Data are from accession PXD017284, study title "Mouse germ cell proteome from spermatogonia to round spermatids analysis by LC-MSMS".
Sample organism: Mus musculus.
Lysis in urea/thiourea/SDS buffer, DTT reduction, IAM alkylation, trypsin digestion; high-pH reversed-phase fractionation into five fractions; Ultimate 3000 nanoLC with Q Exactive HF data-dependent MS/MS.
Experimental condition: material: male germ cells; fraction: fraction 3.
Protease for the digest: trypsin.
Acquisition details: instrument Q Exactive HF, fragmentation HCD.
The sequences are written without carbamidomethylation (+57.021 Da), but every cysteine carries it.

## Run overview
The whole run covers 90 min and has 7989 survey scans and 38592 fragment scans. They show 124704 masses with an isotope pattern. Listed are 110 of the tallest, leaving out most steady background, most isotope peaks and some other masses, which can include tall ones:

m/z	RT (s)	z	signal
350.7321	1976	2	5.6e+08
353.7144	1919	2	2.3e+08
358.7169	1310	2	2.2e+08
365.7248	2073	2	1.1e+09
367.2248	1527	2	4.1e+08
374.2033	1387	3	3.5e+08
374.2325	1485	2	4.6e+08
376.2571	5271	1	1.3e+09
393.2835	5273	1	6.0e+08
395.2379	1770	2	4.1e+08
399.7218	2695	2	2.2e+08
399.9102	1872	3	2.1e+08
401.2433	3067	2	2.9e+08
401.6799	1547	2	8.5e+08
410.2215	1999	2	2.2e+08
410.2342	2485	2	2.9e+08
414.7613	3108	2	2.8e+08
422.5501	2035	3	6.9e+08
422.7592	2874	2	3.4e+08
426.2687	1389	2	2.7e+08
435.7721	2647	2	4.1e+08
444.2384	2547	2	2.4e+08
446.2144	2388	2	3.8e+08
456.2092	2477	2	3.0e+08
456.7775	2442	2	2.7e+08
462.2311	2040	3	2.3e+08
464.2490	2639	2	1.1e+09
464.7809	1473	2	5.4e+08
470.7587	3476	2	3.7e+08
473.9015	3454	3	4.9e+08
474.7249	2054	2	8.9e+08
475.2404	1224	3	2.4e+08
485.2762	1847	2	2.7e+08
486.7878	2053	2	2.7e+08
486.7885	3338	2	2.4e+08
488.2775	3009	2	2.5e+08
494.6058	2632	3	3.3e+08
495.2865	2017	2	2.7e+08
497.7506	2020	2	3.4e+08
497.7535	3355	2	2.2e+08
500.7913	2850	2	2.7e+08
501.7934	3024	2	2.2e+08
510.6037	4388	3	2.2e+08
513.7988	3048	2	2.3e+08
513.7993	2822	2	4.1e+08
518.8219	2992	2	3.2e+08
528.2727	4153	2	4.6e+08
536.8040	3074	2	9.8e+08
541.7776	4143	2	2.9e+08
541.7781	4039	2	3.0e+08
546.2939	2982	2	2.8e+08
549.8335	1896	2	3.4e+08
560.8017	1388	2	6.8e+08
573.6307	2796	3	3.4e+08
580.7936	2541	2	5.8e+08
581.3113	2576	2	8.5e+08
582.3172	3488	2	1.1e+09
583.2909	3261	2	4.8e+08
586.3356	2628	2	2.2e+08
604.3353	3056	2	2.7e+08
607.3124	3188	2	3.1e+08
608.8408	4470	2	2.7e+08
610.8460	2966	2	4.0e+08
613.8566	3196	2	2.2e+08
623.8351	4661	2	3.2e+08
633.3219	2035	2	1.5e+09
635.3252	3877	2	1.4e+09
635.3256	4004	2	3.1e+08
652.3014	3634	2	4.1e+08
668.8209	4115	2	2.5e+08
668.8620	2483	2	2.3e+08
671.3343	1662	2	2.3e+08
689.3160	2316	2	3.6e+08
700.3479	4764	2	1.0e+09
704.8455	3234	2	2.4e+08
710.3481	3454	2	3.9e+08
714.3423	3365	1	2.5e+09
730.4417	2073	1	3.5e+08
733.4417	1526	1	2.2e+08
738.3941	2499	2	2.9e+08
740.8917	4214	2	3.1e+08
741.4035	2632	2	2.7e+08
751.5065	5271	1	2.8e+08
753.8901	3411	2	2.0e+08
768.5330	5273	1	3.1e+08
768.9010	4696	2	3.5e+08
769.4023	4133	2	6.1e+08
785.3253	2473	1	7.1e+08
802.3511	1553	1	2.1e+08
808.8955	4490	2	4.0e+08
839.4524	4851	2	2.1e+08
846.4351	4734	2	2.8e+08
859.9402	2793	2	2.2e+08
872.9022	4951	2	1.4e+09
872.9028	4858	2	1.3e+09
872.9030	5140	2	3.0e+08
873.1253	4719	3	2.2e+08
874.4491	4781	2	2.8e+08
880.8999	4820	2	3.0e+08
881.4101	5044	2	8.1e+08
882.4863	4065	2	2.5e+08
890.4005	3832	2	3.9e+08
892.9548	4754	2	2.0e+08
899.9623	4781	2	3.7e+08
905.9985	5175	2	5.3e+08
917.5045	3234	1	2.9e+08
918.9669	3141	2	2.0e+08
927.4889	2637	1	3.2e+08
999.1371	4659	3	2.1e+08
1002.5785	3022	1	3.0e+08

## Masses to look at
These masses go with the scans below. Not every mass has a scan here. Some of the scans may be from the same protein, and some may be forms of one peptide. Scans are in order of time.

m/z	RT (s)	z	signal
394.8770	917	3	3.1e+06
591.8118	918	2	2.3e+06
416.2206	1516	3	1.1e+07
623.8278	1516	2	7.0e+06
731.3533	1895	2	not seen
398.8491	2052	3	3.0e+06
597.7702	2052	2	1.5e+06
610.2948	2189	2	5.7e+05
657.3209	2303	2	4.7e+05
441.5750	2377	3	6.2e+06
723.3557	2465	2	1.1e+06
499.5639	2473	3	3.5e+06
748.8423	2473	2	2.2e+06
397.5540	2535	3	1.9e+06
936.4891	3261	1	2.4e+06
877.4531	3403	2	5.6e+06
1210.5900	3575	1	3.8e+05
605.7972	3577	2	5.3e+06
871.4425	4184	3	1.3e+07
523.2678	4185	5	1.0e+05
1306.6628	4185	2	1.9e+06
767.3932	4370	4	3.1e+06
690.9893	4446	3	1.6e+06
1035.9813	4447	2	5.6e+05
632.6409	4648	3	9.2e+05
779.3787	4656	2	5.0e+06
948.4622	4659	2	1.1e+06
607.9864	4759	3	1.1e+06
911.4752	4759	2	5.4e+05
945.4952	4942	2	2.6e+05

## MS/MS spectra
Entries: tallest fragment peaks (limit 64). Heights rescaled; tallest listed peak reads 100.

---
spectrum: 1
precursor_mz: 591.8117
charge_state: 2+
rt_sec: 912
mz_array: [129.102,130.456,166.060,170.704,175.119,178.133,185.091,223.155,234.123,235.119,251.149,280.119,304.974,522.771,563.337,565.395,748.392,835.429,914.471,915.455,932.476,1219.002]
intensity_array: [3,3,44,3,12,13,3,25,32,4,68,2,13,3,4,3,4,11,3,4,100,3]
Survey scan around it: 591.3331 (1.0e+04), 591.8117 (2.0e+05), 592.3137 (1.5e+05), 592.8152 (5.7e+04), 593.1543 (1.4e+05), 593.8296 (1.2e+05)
Putative peptide: LHPSATSSQVR (0.90)
From: RAD51-associated protein 1 (Rad51ap1, Q8C551)
Annotation: {"175.119": "y1", "185.091": "int PS", "223.155": "a2", "235.119": "int HP", "251.149": "b2", "748.392": "y7", "835.429": "y8", "914.471": "y9-H2O", "915.455": "y9-NH3", "932.476": "y9"}

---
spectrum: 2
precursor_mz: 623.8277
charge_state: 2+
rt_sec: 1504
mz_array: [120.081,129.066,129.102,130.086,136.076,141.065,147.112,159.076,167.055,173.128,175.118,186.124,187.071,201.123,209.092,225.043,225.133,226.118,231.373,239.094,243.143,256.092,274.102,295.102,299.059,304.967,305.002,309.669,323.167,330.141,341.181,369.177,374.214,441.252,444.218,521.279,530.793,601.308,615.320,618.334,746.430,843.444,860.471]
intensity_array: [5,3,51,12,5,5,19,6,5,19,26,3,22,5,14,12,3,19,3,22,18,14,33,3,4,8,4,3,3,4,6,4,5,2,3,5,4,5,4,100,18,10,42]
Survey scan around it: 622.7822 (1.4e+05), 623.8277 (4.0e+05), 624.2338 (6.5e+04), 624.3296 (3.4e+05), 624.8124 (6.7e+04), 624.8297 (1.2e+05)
Putative peptide: ADSINKPFAQR (0.99)
From: Sphingomyelin phosphodiesterase 4 (Smpd4, Q6ZPR5)
Annotation: {"120.081": "immonium F", "159.076": "a2", "173.128": "int SI-CO", "175.118": "y1", "187.071": "b2", "201.123": "int SI", "243.143": "int NK", "256.092": "b3-H2O", "274.102": "b3", "309.669": "y5 2+", "369.177": "b4-H2O", "374.214": "y3", "521.279": "y4", "530.793": "y9 2+", "601.308": "y5-NH3", "615.320": "p-NH3 2+", "618.334": "y5", "746.430": "y6", "843.444": "y7-NH3", "860.471": "y7"}

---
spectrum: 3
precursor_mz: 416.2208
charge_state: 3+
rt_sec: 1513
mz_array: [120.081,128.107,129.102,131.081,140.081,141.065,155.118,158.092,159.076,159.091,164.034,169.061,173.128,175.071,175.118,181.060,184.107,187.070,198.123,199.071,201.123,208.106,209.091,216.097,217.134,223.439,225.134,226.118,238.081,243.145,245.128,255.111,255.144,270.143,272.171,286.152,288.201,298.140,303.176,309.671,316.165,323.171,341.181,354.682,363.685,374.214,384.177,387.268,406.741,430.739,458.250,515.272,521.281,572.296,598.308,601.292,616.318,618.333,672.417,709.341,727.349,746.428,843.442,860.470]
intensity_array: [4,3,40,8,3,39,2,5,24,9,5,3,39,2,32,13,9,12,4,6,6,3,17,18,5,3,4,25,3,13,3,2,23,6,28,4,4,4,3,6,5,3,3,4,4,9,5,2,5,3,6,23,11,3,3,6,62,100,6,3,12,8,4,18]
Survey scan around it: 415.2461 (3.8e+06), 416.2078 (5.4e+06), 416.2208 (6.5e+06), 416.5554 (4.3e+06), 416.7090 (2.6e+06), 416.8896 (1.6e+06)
Same neutral mass as scan 2, in a different charge state and at about the same time. The peaks in common include that scan's b2, y1, y3, y4, y5, y5 2+, y6 and y7.
Putative peptide: ADSINKPFAQR (0.99)
From: Sphingomyelin phosphodiesterase 4 (Smpd4, Q6ZPR5)
Annotation: {"120.081": "immonium F", "158.092": "y1-NH3", "159.076": "a2", "169.061": "b2-H2O", "175.118": "y1", "187.070": "b2", "286.152": "y2-NH3", "303.176": "y2", "309.671": "y5 2+", "316.165": "int PFA", "354.682": "b7-H2O 2+", "374.214": "y3", "430.739": "y7 2+", "521.281": "y4", "618.333": "y5", "746.428": "y6", "843.442": "y7-NH3", "860.470": "y7"}

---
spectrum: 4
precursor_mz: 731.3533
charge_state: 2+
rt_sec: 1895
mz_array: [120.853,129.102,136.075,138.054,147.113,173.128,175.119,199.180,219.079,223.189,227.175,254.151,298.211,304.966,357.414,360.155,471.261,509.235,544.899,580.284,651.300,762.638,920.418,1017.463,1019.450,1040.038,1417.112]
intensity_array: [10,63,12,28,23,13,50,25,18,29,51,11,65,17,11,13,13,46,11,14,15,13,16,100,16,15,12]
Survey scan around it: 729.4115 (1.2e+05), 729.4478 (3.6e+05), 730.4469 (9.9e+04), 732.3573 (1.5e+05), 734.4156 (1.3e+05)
Putative peptide: LLAM(+15.99)PPNETCTAK (0.99)
From: HBS1-like protein (Hbs1l, Q69ZS7)
Annotation: {"129.102": "y1-H2O", "147.113": "y1", "199.180": "a2", "219.079": "int AM(+15.99)", "227.175": "b2", "298.211": "b3", "509.235": "y9 2+", "920.418": "y8", "1017.463": "y9"}

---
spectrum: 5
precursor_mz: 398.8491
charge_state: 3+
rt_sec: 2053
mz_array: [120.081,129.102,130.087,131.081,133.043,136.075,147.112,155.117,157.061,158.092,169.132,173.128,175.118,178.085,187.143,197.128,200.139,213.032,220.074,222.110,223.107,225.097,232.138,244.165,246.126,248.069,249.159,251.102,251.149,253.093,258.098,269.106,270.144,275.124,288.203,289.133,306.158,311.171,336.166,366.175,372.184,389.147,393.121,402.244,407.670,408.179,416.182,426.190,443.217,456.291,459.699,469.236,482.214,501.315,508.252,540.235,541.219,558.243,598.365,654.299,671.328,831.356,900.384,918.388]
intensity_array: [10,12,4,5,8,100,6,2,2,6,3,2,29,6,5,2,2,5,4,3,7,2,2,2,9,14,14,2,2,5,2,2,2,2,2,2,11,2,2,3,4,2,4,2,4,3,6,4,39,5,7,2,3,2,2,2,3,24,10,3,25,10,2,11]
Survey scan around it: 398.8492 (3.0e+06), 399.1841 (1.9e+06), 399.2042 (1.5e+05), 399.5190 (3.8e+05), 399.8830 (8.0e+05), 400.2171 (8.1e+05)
Putative peptide: LYSCLDHMR (0.99)
From: HBS1-like protein (Hbs1l, Q69ZS7)
Annotation: {"133.043": "immonium C(cam)", "136.075": "immonium Y", "158.092": "y1-NH3", "175.118": "y1", "220.074": "int SC-CO", "222.110": "y3 2+", "223.107": "int YS-CO", "225.097": "int DH-CO", "248.069": "int SC", "249.159": "a2", "251.102": "int YS", "253.093": "int DH", "269.106": "int HM", "289.133": "y2-NH3", "306.158": "y2", "336.166": "y5 2+", "366.175": "int LDH", "389.147": "int CLD", "407.670": "y6-NH3 2+", "416.182": "y6 2+", "426.190": "y3-NH3", "443.217": "y3", "459.699": "y7 2+", "540.235": "y4-H2O", "541.219": "y4-NH3", "558.243": "y4", "654.299": "y5-NH3", "671.328": "y5", "831.356": "y6", "900.384": "y7-H2O", "918.388": "y7"}

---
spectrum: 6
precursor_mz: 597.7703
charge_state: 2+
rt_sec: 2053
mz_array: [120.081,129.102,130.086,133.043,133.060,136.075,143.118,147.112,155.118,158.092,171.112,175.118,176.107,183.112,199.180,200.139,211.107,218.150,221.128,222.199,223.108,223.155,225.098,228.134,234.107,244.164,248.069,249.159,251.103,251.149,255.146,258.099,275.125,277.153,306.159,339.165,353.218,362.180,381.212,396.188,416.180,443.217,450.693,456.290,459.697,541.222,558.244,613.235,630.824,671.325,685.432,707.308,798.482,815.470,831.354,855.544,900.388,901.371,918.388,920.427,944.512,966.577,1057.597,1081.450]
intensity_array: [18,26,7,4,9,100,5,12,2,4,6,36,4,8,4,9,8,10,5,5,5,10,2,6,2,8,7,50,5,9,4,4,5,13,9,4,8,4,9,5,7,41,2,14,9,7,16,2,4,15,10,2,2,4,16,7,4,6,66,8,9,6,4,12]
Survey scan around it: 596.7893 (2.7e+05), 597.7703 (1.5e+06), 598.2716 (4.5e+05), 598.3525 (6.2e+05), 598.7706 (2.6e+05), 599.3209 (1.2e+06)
Same neutral mass as scan 5, in a different charge state and at about the same time. The peaks in common include that scan's y2, y3, y4, y5, y6, y6 2+, y7 and y7 2+.
Putative peptide: LYSCLDHMR (0.99)
From: HBS1-like protein (Hbs1l, Q69ZS7)
Annotation: {"133.043": "immonium C(cam)", "136.075": "immonium Y", "158.092": "y1-NH3", "175.118": "y1", "223.108": "int YS-CO", "248.069": "int SC", "249.159": "a2", "251.103": "int YS", "277.153": "b2", "306.159": "y2", "416.180": "y6 2+", "443.217": "y3", "450.693": "y7-H2O 2+", "459.697": "y7 2+", "558.244": "y4", "671.325": "y5", "831.354": "y6", "901.371": "y7-NH3", "918.388": "y7", "1081.450": "y8"}

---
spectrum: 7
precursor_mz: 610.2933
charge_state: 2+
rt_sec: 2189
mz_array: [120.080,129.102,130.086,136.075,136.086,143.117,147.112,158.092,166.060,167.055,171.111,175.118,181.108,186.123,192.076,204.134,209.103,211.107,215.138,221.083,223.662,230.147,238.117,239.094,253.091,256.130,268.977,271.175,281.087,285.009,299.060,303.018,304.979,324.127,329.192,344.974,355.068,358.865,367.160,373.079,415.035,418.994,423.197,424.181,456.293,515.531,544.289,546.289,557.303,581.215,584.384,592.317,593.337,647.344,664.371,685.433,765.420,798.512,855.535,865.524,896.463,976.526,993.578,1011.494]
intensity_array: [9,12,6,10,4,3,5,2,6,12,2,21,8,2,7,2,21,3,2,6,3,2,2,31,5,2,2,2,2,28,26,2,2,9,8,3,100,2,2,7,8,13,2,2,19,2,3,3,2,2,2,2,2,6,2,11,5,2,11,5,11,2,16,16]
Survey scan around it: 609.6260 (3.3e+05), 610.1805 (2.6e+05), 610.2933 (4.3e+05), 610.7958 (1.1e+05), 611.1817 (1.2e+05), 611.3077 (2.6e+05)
Putative peptide: AHDMTAAAYLR (0.99)
From: Intermembrane lipid transfer protein VPS13C (Vps13c, Q8BX70)
Annotation: {"136.075": "immonium Y", "158.092": "y1-NH3", "175.118": "y1", "181.108": "a2", "209.103": "b2", "271.175": "y2-NH3", "324.127": "b3", "593.337": "y5", "647.344": "y6-NH3", "664.371": "y6", "765.420": "y7", "896.463": "y8", "1011.494": "y9"}

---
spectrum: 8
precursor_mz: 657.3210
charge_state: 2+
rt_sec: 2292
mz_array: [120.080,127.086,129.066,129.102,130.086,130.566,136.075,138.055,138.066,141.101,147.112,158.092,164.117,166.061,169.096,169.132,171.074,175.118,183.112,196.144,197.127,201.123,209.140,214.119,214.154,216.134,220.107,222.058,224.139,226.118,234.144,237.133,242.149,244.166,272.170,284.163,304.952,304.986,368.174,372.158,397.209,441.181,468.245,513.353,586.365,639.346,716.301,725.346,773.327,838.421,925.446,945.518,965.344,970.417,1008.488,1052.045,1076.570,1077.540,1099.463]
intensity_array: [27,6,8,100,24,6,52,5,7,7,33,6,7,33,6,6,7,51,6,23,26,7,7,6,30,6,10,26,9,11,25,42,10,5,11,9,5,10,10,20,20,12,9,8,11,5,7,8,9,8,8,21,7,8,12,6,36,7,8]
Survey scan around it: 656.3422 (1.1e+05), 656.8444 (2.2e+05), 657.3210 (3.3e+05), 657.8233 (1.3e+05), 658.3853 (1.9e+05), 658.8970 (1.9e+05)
Putative peptide: QIM(+15.99)SLEQAYSK (0.99)
From: Intermembrane lipid transfer protein VPS13C (Vps13c, Q8BX70)
Annotation: {"129.102": "y1-H2O", "130.086": "y1-NH3", "136.075": "immonium Y", "147.112": "y1", "214.154": "a2", "216.134": "y2-H2O", "224.139": "b2-H2O", "234.144": "y2", "242.149": "b2", "372.158": "b3-NH3", "397.209": "y3", "468.245": "y4", "725.346": "y6", "838.421": "y7", "925.446": "y8"}

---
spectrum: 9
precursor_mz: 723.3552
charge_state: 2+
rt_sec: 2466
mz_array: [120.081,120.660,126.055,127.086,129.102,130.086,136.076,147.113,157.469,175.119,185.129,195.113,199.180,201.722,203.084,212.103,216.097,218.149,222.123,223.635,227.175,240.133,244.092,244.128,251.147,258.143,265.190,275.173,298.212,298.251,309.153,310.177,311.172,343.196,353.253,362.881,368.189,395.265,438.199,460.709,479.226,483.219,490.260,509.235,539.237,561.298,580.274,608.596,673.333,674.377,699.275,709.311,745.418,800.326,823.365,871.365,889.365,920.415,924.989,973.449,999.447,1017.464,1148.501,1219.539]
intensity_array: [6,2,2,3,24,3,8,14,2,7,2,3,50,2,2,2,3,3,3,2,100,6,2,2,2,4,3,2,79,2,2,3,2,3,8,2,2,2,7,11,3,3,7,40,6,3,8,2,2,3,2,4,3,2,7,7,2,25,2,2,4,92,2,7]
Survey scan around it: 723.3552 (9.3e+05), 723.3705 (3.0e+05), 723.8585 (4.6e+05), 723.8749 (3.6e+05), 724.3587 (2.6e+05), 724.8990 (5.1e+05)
Compared with scan 4, this peptide measures about 16.00 Da lighter. The peaks in common include scan 4's b2, b3, y1, y8, y9 and y9 2+.
Putative peptide: LLAMPPNETCTAK (0.99)
From: HBS1-like protein (Hbs1l, Q69ZS7)
Annotation: {"129.102": "y1-H2O", "130.086": "y1-NH3", "147.113": "y1", "185.129": "int LA", "195.113": "int PP", "199.180": "a2", "203.084": "int AM", "212.103": "int PN", "216.097": "int NE-CO", "218.149": "y2", "227.175": "b2", "244.092": "int NE", "298.212": "b3", "309.153": "int PPN", "438.199": "int PPNE", "460.709": "y8 2+", "479.226": "y4", "509.235": "y9 2+", "580.274": "y5", "699.275": "int PPNETC", "709.311": "y6", "823.365": "y7", "920.415": "y8", "999.447": "y9-H2O", "1017.464": "y9", "1148.501": "y10", "1219.539": "y11"}

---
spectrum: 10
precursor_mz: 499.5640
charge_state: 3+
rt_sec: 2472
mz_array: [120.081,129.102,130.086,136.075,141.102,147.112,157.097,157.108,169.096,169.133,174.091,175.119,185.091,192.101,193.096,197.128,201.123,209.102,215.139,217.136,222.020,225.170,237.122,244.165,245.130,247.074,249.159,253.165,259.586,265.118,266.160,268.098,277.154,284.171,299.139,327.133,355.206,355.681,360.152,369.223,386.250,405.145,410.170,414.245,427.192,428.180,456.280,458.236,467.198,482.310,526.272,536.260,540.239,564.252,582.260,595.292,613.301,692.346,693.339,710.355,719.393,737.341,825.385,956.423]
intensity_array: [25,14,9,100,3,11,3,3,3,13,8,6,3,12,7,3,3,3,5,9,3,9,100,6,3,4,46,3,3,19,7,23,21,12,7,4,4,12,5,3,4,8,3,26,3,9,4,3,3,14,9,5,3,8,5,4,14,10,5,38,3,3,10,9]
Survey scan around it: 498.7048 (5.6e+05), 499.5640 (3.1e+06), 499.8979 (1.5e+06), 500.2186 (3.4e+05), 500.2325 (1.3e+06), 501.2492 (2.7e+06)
Putative peptide: TYYLMDPSGNAHK (0.99)
From: 3-phosphoinositide-dependent protein kinase 1 (Pdpk1, Q9Z2A0)
Annotation: {"129.102": "y1-H2O", "130.086": "y1-NH3", "136.075": "immonium Y", "147.112": "y1", "157.097": "int PS-CO", "185.091": "int PS", "209.102": "int AH", "217.136": "int LM-CO", "237.122": "a2", "245.130": "int LM", "247.074": "int MD", "249.159": "int YL-CO", "265.118": "b2", "266.160": "y2-H2O", "277.154": "int YL", "284.171": "y2", "299.139": "int YY-CO", "327.133": "int YY", "355.206": "y3", "355.681": "y7 2+", "410.170": "b3-H2O", "427.192": "int PSGNA", "428.180": "b3", "526.272": "y5", "564.252": "int PSGNAH", "595.292": "y6-H2O", "613.301": "y6", "692.346": "y7-H2O", "710.355": "y7", "825.385": "y8", "956.423": "y9"}

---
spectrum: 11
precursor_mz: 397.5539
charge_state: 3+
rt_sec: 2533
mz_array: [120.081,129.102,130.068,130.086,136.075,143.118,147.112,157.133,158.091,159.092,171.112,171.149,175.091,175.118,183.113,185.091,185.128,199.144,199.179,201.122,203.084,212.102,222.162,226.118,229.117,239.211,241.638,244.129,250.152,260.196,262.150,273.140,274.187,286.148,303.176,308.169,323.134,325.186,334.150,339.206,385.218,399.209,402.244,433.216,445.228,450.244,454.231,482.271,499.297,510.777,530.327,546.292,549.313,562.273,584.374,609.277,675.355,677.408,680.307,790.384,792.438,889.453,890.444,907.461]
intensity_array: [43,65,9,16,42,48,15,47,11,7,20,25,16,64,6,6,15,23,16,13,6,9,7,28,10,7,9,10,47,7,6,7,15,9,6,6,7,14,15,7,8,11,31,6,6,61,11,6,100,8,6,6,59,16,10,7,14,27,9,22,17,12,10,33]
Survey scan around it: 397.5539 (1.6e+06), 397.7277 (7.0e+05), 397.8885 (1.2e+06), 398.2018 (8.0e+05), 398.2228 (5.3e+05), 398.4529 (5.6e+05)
Putative peptide: VALDDKVFQR (0.99)
From: RAD51-associated protein 1 (Rad51ap1, Q8C551)
Annotation: {"120.081": "immonium F", "143.118": "a2", "158.091": "y1-NH3", "171.112": "b2", "175.118": "y1", "286.148": "y2-NH3", "303.176": "y2", "339.206": "y5 2+", "433.216": "y3-NH3", "445.228": "y7-H2O 2+", "450.244": "y3", "454.231": "y7 2+", "510.777": "y8 2+", "546.292": "y9 2+", "549.313": "y4", "677.408": "y5", "792.438": "y6", "889.453": "y7-H2O", "890.444": "y7-NH3", "907.461": "y7"}

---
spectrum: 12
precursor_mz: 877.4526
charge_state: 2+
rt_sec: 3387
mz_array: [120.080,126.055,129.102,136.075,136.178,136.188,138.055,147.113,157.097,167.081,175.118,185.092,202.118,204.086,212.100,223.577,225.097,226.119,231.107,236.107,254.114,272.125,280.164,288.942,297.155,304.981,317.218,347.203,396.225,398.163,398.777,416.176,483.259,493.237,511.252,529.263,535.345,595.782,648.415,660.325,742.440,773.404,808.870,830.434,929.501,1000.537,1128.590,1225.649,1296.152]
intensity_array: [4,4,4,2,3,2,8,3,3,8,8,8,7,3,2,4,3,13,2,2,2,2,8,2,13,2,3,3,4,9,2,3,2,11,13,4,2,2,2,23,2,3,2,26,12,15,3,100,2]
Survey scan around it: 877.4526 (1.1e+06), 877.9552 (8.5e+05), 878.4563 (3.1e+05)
Putative peptide: SGSPSLPQAVGLPSEATR (0.99)
From: RAD51-associated protein 1 (Rad51ap1, Q8C551)
Annotation: {"129.102": "int VG-CO", "157.097": "int VG", "167.081": "int SP-H2O", "175.118": "y1", "185.092": "int SP", "226.119": "int PQ", "254.114": "int SPS-H2O", "272.125": "int SPS", "297.155": "int PQA", "347.203": "y3", "396.225": "int PQAV", "398.163": "b5-H2O", "416.176": "b5", "511.252": "b6-H2O", "529.263": "b6", "660.325": "y6", "830.434": "y8", "929.501": "y9", "1000.537": "y10", "1128.590": "y11", "1225.649": "y12"}

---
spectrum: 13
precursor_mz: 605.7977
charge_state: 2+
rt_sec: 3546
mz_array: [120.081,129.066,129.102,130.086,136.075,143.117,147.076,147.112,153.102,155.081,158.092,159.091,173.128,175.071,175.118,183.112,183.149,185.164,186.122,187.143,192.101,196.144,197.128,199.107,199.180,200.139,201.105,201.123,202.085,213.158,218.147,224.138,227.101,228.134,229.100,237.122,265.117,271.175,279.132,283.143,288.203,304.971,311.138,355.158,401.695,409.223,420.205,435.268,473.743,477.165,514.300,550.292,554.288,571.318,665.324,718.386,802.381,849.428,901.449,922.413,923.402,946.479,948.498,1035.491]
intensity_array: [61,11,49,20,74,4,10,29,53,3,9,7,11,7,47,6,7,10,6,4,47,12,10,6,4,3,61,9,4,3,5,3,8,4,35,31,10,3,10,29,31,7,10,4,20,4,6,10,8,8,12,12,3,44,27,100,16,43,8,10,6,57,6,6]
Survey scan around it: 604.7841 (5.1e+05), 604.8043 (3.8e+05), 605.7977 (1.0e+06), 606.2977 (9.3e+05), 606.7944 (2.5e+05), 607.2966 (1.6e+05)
Putative peptide: YTPMFGPEIR (0.99)
From: Sphingomyelin phosphodiesterase 4 (Smpd4, Q6ZPR5)
Annotation: {"120.081": "immonium F", "136.075": "immonium Y", "155.081": "int GP", "158.092": "y1-NH3", "175.118": "y1", "199.107": "int TP", "201.105": "int PM-CO", "227.101": "int PE", "229.100": "int PM", "237.122": "a2", "265.117": "b2", "271.175": "y2-NH3", "288.203": "y2", "473.743": "y8 2+", "514.300": "y4", "554.288": "y5-NH3", "571.318": "y5", "718.386": "y6", "849.428": "y7", "923.402": "b8", "946.479": "y8"}

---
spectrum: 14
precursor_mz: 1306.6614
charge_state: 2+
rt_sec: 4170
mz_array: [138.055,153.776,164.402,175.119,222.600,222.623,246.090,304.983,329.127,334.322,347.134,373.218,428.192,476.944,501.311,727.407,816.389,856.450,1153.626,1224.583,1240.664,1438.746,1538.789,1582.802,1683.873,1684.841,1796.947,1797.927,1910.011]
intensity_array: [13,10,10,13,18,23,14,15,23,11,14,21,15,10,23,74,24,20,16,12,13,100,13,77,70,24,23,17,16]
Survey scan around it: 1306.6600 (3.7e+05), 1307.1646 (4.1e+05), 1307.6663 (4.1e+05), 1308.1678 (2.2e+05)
Putative peptide: NMTVEQLLTGSPTSPTVEPEKPTR (0.99)
From: (E3-independent) E2 ubiquitin-conjugating enzyme UBE2O (Ube2o, Q6ZPJ3)
Annotation: {"175.119": "y1", "246.090": "b2", "329.127": "b3-H2O", "347.134": "b3", "373.218": "y3", "428.192": "b4-H2O", "501.311": "y4", "727.407": "y6", "816.389": "b7", "856.450": "y7", "1153.626": "y10", "1240.664": "y11", "1438.746": "y13", "1582.802": "y15", "1683.873": "y16", "1796.947": "y17", "1910.011": "y18"}

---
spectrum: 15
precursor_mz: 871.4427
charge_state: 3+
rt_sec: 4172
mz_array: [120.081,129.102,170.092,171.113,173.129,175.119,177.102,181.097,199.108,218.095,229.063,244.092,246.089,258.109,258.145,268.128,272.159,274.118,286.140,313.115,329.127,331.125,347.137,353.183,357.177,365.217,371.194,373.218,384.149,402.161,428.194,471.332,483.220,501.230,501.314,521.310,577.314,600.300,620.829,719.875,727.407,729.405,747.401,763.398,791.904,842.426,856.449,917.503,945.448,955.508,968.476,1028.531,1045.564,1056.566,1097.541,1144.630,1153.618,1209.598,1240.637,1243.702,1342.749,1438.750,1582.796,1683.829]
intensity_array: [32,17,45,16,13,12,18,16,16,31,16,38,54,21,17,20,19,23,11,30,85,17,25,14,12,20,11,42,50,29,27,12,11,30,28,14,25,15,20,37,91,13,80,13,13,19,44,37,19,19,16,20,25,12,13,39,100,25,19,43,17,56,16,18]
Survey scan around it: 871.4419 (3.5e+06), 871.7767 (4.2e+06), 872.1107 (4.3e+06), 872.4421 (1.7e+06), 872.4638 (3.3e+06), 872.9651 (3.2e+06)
Same neutral mass as scan 14, at another charge and at about the same time. Shared peaks include scan 14's y3, y4, y6, y7, y10, y11, y13 and y15.
Putative peptide: NMTVEQLLTGSPTSPTVEPEKPTR (0.99)
From: (E3-independent) E2 ubiquitin-conjugating enzyme UBE2O (Ube2o, Q6ZPJ3)
Annotation: {"171.113": "int PT-CO", "175.119": "y1", "181.097": "int PT-H2O", "199.108": "int PT", "218.095": "a2", "229.063": "b2-NH3", "246.089": "b2", "258.109": "int EQ", "258.145": "int EK", "268.128": "int SPT-H2O", "272.159": "int LTG", "286.140": "int SPT", "329.127": "b3-H2O", "347.137": "b3", "353.183": "int EQL-H2O", "357.177": "int VEQ", "371.194": "int EQL", "373.218": "y3", "428.194": "b4-H2O", "501.314": "y4", "577.314": "y10 2+", "620.829": "y11 2+", "719.875": "y13 2+", "727.407": "y6", "763.398": "y14 2+", "791.904": "y15 2+", "842.426": "y16 2+", "856.449": "y7", "955.508": "y8", "1056.566": "y9", "1153.618": "y10", "1240.637": "y11", "1438.750": "y13", "1582.796": "y15", "1683.829": "y16"}

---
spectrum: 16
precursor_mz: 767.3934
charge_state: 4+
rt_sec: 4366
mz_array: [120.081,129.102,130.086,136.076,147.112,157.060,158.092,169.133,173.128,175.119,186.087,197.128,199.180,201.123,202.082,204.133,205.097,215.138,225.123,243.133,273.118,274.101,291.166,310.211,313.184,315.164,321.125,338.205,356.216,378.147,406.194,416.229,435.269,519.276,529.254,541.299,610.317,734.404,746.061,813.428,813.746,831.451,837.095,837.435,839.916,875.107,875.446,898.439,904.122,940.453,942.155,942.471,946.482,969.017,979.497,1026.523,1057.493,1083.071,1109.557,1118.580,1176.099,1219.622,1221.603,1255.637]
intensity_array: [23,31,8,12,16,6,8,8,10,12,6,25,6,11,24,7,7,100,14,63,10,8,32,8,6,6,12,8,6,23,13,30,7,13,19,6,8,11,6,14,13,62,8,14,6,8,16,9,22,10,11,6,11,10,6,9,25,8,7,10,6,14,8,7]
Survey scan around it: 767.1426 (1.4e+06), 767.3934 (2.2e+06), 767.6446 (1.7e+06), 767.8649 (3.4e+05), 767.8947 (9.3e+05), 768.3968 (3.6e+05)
Putative peptide: no peptide assigned

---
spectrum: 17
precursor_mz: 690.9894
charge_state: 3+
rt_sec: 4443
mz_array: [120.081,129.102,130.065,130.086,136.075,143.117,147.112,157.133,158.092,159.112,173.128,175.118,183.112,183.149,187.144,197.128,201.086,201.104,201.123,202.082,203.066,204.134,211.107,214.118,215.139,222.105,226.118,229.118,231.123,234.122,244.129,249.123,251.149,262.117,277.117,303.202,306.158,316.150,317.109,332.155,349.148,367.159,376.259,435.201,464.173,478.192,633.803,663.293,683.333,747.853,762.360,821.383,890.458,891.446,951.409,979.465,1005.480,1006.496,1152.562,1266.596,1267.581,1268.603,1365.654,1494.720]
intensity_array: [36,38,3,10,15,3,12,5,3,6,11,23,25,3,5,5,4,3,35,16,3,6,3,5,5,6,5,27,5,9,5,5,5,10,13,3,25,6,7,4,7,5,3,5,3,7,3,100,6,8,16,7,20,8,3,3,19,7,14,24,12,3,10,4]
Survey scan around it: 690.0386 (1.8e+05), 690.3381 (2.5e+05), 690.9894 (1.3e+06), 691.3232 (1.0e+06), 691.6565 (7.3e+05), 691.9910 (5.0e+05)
Putative peptide: LDSNFEVNFDKVPMEMR (0.99)
From: Intermembrane lipid transfer protein VPS13C (Vps13c, Q8BX70)
Annotation: {"120.081": "immonium F", "158.092": "y1-NH3", "175.118": "y1", "197.128": "int VP", "201.123": "a2", "202.082": "int SN", "203.066": "int DS", "211.107": "b2-H2O", "214.118": "int VN", "229.118": "b2", "234.122": "int NF-CO", "244.129": "int DK", "249.123": "int FE-CO", "262.117": "int NF", "277.117": "int FE", "306.158": "y2", "316.150": "b3", "317.109": "int DSN", "332.155": "y5 2+", "349.148": "int SNF", "435.201": "y3", "464.173": "int DSNF", "478.192": "int SNFE", "633.803": "y10 2+", "663.293": "y5", "683.333": "y11 2+", "747.853": "y12 2+", "762.360": "y6", "821.383": "y13 2+", "890.458": "y7", "1005.480": "y8", "1152.562": "y9", "1266.596": "y10", "1365.654": "y11", "1494.720": "y12"}

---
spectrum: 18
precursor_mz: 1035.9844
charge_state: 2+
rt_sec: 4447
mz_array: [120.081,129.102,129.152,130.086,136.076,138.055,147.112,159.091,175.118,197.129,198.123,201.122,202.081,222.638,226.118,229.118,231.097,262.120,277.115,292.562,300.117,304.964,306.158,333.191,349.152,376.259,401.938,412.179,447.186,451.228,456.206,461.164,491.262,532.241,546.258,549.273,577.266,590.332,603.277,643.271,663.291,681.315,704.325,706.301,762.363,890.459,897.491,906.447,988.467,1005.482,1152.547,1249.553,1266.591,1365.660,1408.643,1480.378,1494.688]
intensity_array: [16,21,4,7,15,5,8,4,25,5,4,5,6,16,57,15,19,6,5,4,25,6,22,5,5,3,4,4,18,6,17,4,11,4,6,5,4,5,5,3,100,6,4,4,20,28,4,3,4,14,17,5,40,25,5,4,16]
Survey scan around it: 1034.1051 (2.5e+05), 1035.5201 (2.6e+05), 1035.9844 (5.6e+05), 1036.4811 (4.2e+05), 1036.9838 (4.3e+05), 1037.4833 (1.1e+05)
The same neutral mass as scan 17, in a different charge state and at about the same time. Shared peaks include that scan's y5, y6, y7, y8, y9, y10, y11 and y12.
Putative peptide: LDSNFEVNFDKVPMEMR (0.99)
From: Intermembrane lipid transfer protein VPS13C (Vps13c, Q8BX70)
Annotation: {"120.081": "immonium F", "175.118": "y1", "197.129": "int VP", "201.122": "a2", "202.081": "int SN", "229.118": "b2", "262.120": "int NF", "277.115": "int FE", "306.158": "y2", "349.152": "int SNF", "412.179": "b4-H2O", "577.266": "b5", "663.291": "y5", "706.301": "b6", "762.363": "y6", "890.459": "y7", "988.467": "y8-NH3", "1005.482": "y8", "1152.547": "y9", "1249.553": "y10-NH3", "1266.591": "y10", "1365.660": "y11", "1494.688": "y12"}

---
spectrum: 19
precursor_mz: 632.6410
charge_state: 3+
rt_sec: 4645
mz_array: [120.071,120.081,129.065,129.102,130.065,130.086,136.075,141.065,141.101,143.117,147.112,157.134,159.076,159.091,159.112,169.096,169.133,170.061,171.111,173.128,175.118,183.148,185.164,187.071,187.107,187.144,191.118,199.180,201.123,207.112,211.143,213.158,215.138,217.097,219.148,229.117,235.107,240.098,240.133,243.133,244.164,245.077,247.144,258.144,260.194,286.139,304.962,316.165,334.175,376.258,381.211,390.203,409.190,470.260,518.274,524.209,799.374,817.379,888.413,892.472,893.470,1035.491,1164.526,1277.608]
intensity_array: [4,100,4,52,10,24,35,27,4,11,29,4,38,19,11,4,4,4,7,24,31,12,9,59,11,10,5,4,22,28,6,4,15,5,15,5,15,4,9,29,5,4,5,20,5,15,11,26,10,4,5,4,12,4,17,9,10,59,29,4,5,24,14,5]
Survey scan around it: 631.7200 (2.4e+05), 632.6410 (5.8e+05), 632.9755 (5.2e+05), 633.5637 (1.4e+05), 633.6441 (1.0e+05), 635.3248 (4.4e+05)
Putative peptide: GEVFSVLEFAPSN(+0.98)HSFK (0.95)
From: (E3-independent) E2 ubiquitin-conjugating enzyme UBE2O (Ube2o, Q6ZPJ3)
Annotation: {"120.081": "immonium F", "129.102": "y1-H2O", "130.086": "y1-NH3", "141.101": "int AP-CO", "147.112": "y1", "159.076": "a2", "159.112": "int SV-CO", "169.096": "int AP", "185.164": "int VL-CO", "187.071": "b2", "187.107": "int SV", "201.123": "int EV-CO", "207.112": "int FS-CO", "213.158": "int VL", "215.138": "int LE-CO", "217.097": "int FS-H2O", "219.148": "int VF-CO", "229.117": "int EV", "235.107": "int FS", "243.133": "int LE", "247.144": "int VF", "258.144": "a3", "286.139": "b3", "316.165": "int FAP", "334.175": "int VFS", "381.211": "y3", "390.203": "int LEF", "409.190": "y7 2+", "518.274": "y4", "524.209": "int PSN(+0.98)HS", "799.374": "y7-H2O", "817.379": "y7", "888.413": "y8", "1035.491": "y9", "1164.526": "y10", "1277.608": "y11"}

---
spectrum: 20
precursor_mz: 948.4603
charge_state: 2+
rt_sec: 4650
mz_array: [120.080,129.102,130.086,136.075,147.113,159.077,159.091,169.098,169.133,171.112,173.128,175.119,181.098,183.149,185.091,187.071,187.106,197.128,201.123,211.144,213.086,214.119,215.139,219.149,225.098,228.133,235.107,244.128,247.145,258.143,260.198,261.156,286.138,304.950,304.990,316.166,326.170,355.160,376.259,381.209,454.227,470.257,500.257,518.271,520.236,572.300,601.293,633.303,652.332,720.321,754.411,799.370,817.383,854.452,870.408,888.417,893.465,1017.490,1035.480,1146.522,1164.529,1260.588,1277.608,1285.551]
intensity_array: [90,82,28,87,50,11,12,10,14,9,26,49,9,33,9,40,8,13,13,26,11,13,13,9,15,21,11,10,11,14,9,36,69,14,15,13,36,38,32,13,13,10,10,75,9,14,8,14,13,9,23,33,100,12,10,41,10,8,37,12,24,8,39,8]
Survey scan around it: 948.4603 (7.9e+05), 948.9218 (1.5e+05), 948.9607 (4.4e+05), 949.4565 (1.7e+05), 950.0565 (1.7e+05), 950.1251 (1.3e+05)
The same neutral mass as scan 19, at another charge and at about the same time. The peaks in common include that scan's y1, y3, y4, y7, y8, y9, y10 and y11.
Putative peptide: GEVFSVLEFAPSN(+0.98)HSFK (0.98)
From: (E3-independent) E2 ubiquitin-conjugating enzyme UBE2O (Ube2o, Q6ZPJ3)
Annotation: {"120.080": "immonium F", "129.102": "y1-H2O", "130.086": "y1-NH3", "147.113": "y1", "159.077": "a2", "169.098": "int AP", "185.091": "int PS", "187.071": "b2", "187.106": "int SV", "219.149": "int VF-CO", "225.098": "int HS", "235.107": "int FS", "247.145": "int VF", "258.143": "a3", "286.138": "b3", "316.166": "int FAP", "381.209": "y3", "500.257": "y4-H2O", "518.271": "y4", "520.236": "b5", "601.293": "b6-H2O", "633.303": "y5", "720.321": "y6", "799.370": "y7-H2O", "817.383": "y7", "870.408": "y8-H2O", "888.417": "y8", "1017.490": "y9-H2O", "1035.480": "y9", "1146.522": "y10-H2O", "1164.529": "y10", "1260.588": "y11-NH3", "1277.608": "y11"}

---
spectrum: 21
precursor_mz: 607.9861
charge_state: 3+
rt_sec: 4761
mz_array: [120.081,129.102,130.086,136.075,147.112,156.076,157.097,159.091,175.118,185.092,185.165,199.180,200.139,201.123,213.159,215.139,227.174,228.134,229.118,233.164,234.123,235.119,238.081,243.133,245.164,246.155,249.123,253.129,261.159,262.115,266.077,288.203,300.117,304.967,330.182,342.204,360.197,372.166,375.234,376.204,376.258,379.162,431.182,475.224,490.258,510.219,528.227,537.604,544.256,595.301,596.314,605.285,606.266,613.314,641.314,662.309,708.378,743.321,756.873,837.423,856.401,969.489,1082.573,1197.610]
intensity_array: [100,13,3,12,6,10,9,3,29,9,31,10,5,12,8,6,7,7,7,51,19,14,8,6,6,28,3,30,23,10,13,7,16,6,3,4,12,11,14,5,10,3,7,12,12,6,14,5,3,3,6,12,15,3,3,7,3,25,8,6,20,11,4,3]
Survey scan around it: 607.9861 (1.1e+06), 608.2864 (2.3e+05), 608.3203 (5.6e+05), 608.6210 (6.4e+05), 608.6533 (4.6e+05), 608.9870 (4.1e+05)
Putative peptide: VLPSDLDLLLHMN(+0.98)NAR (0.85); alternatively VLPSDLDLLLHMNN(+0.98)AR (0.10)
Positional isomers that this scan does not fully resolve.
From: Protein THEM6 (Them6, Q80ZW2)
Annotation for the leading candidate: {"175.118": "y1", "185.165": "a2", "213.159": "b2", "246.155": "y2", "300.117": "int PSD", "360.197": "y3", "372.166": "y6 2+", "475.224": "y4", "528.227": "int PSDLD", "606.266": "y5", "641.314": "int PSDLDL", "743.321": "y6", "756.873": "y13 2+", "856.401": "y7", "969.489": "y8", "1082.573": "y9", "1197.610": "y10"}

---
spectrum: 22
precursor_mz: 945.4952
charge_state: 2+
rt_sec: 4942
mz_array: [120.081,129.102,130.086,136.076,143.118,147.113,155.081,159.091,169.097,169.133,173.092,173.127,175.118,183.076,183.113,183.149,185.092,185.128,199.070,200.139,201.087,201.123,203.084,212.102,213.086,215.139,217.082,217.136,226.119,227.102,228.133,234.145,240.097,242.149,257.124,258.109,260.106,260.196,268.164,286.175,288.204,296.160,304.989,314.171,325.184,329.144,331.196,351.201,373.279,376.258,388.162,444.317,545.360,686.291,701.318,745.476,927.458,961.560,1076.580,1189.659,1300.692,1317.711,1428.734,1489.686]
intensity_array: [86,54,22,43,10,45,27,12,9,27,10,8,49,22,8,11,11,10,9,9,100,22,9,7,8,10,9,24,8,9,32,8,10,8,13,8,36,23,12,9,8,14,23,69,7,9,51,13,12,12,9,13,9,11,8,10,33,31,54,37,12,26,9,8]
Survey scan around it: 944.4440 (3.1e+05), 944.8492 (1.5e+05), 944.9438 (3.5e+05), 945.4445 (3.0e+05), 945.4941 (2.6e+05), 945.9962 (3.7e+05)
Putative peptide: not identified

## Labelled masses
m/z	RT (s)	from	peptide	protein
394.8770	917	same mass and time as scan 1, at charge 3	LHPSATSSQVR	Rad51ap1
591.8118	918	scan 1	LHPSATSSQVR	Rad51ap1
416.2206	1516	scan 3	ADSINKPFAQR	Smpd4
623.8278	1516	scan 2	ADSINKPFAQR	Smpd4
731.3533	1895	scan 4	LLAM(+15.99)PPNETCTAK	Hbs1l
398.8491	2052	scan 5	LYSCLDHMR	Hbs1l
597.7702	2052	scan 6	LYSCLDHMR	Hbs1l
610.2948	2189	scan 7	AHDMTAAAYLR	Vps13c
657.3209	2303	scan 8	QIM(+15.99)SLEQAYSK	Vps13c
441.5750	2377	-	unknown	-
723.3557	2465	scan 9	LLAMPPNETCTAK	Hbs1l
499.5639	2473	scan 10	TYYLMDPSGNAHK	Pdpk1
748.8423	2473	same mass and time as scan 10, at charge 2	TYYLMDPSGNAHK	Pdpk1
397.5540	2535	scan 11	VALDDKVFQR	Rad51ap1
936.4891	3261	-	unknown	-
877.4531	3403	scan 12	SGSPSLPQAVGLPSEATR	Rad51ap1
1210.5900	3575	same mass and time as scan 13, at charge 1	YTPMFGPEIR	Smpd4
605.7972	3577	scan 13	YTPMFGPEIR	Smpd4
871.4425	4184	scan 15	NMTVEQLLTGSPTSPTVEPEKPTR	Ube2o
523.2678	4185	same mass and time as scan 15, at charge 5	NMTVEQLLTGSPTSPTVEPEKPTR	Ube2o
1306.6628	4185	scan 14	NMTVEQLLTGSPTSPTVEPEKPTR	Ube2o
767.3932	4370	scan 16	unknown	-
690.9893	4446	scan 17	LDSNFEVNFDKVPMEMR	Vps13c
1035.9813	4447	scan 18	LDSNFEVNFDKVPMEMR	Vps13c
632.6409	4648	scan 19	GEVFSVLEFAPSN(+0.98)HSFK	Ube2o
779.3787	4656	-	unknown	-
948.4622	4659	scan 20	GEVFSVLEFAPSN(+0.98)HSFK	Ube2o
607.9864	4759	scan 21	VLPSDLDLLLHMN(+0.98)NAR (site uncertain)	Them6
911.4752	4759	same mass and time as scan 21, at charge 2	VLPSDLDLLLHMN(+0.98)NAR (site uncertain)	Them6
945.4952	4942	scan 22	unknown	-

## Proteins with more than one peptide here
- Scans 1, 11 and 12: 3 peptides of RAD51-associated protein 1 (Rad51ap1, Q8C551). These scans cover residues 71-80, 252-269 and 327-337 of its 337 residues.
- Scans 2, 3 and 13: 2 peptides of Sphingomyelin phosphodiesterase 4 (Smpd4, Q6ZPR5). These scans cover residues 18-28 and 538-547 of its 823 residues.
- Scans 4, 5, 6 and 9: 2 peptides of HBS1-like protein (Hbs1l, Q69ZS7). These scans cover residues 77-85 and 518-530 of its 682 residues.
- Scans 7, 8, 17 and 18: 3 peptides of Intermembrane lipid transfer protein VPS13C (Vps13c, Q8BX70). These scans cover residues 1463-1473, 3129-3139 and 3151-3167 of its 3748 residues.
- Scans 14, 15, 19 and 20: 2 peptides of (E3-independent) E2 ubiquitin-conjugating enzyme UBE2O (Ube2o, Q6ZPJ3). These scans cover residues 823-846 and 923-939 of its 1288 residues.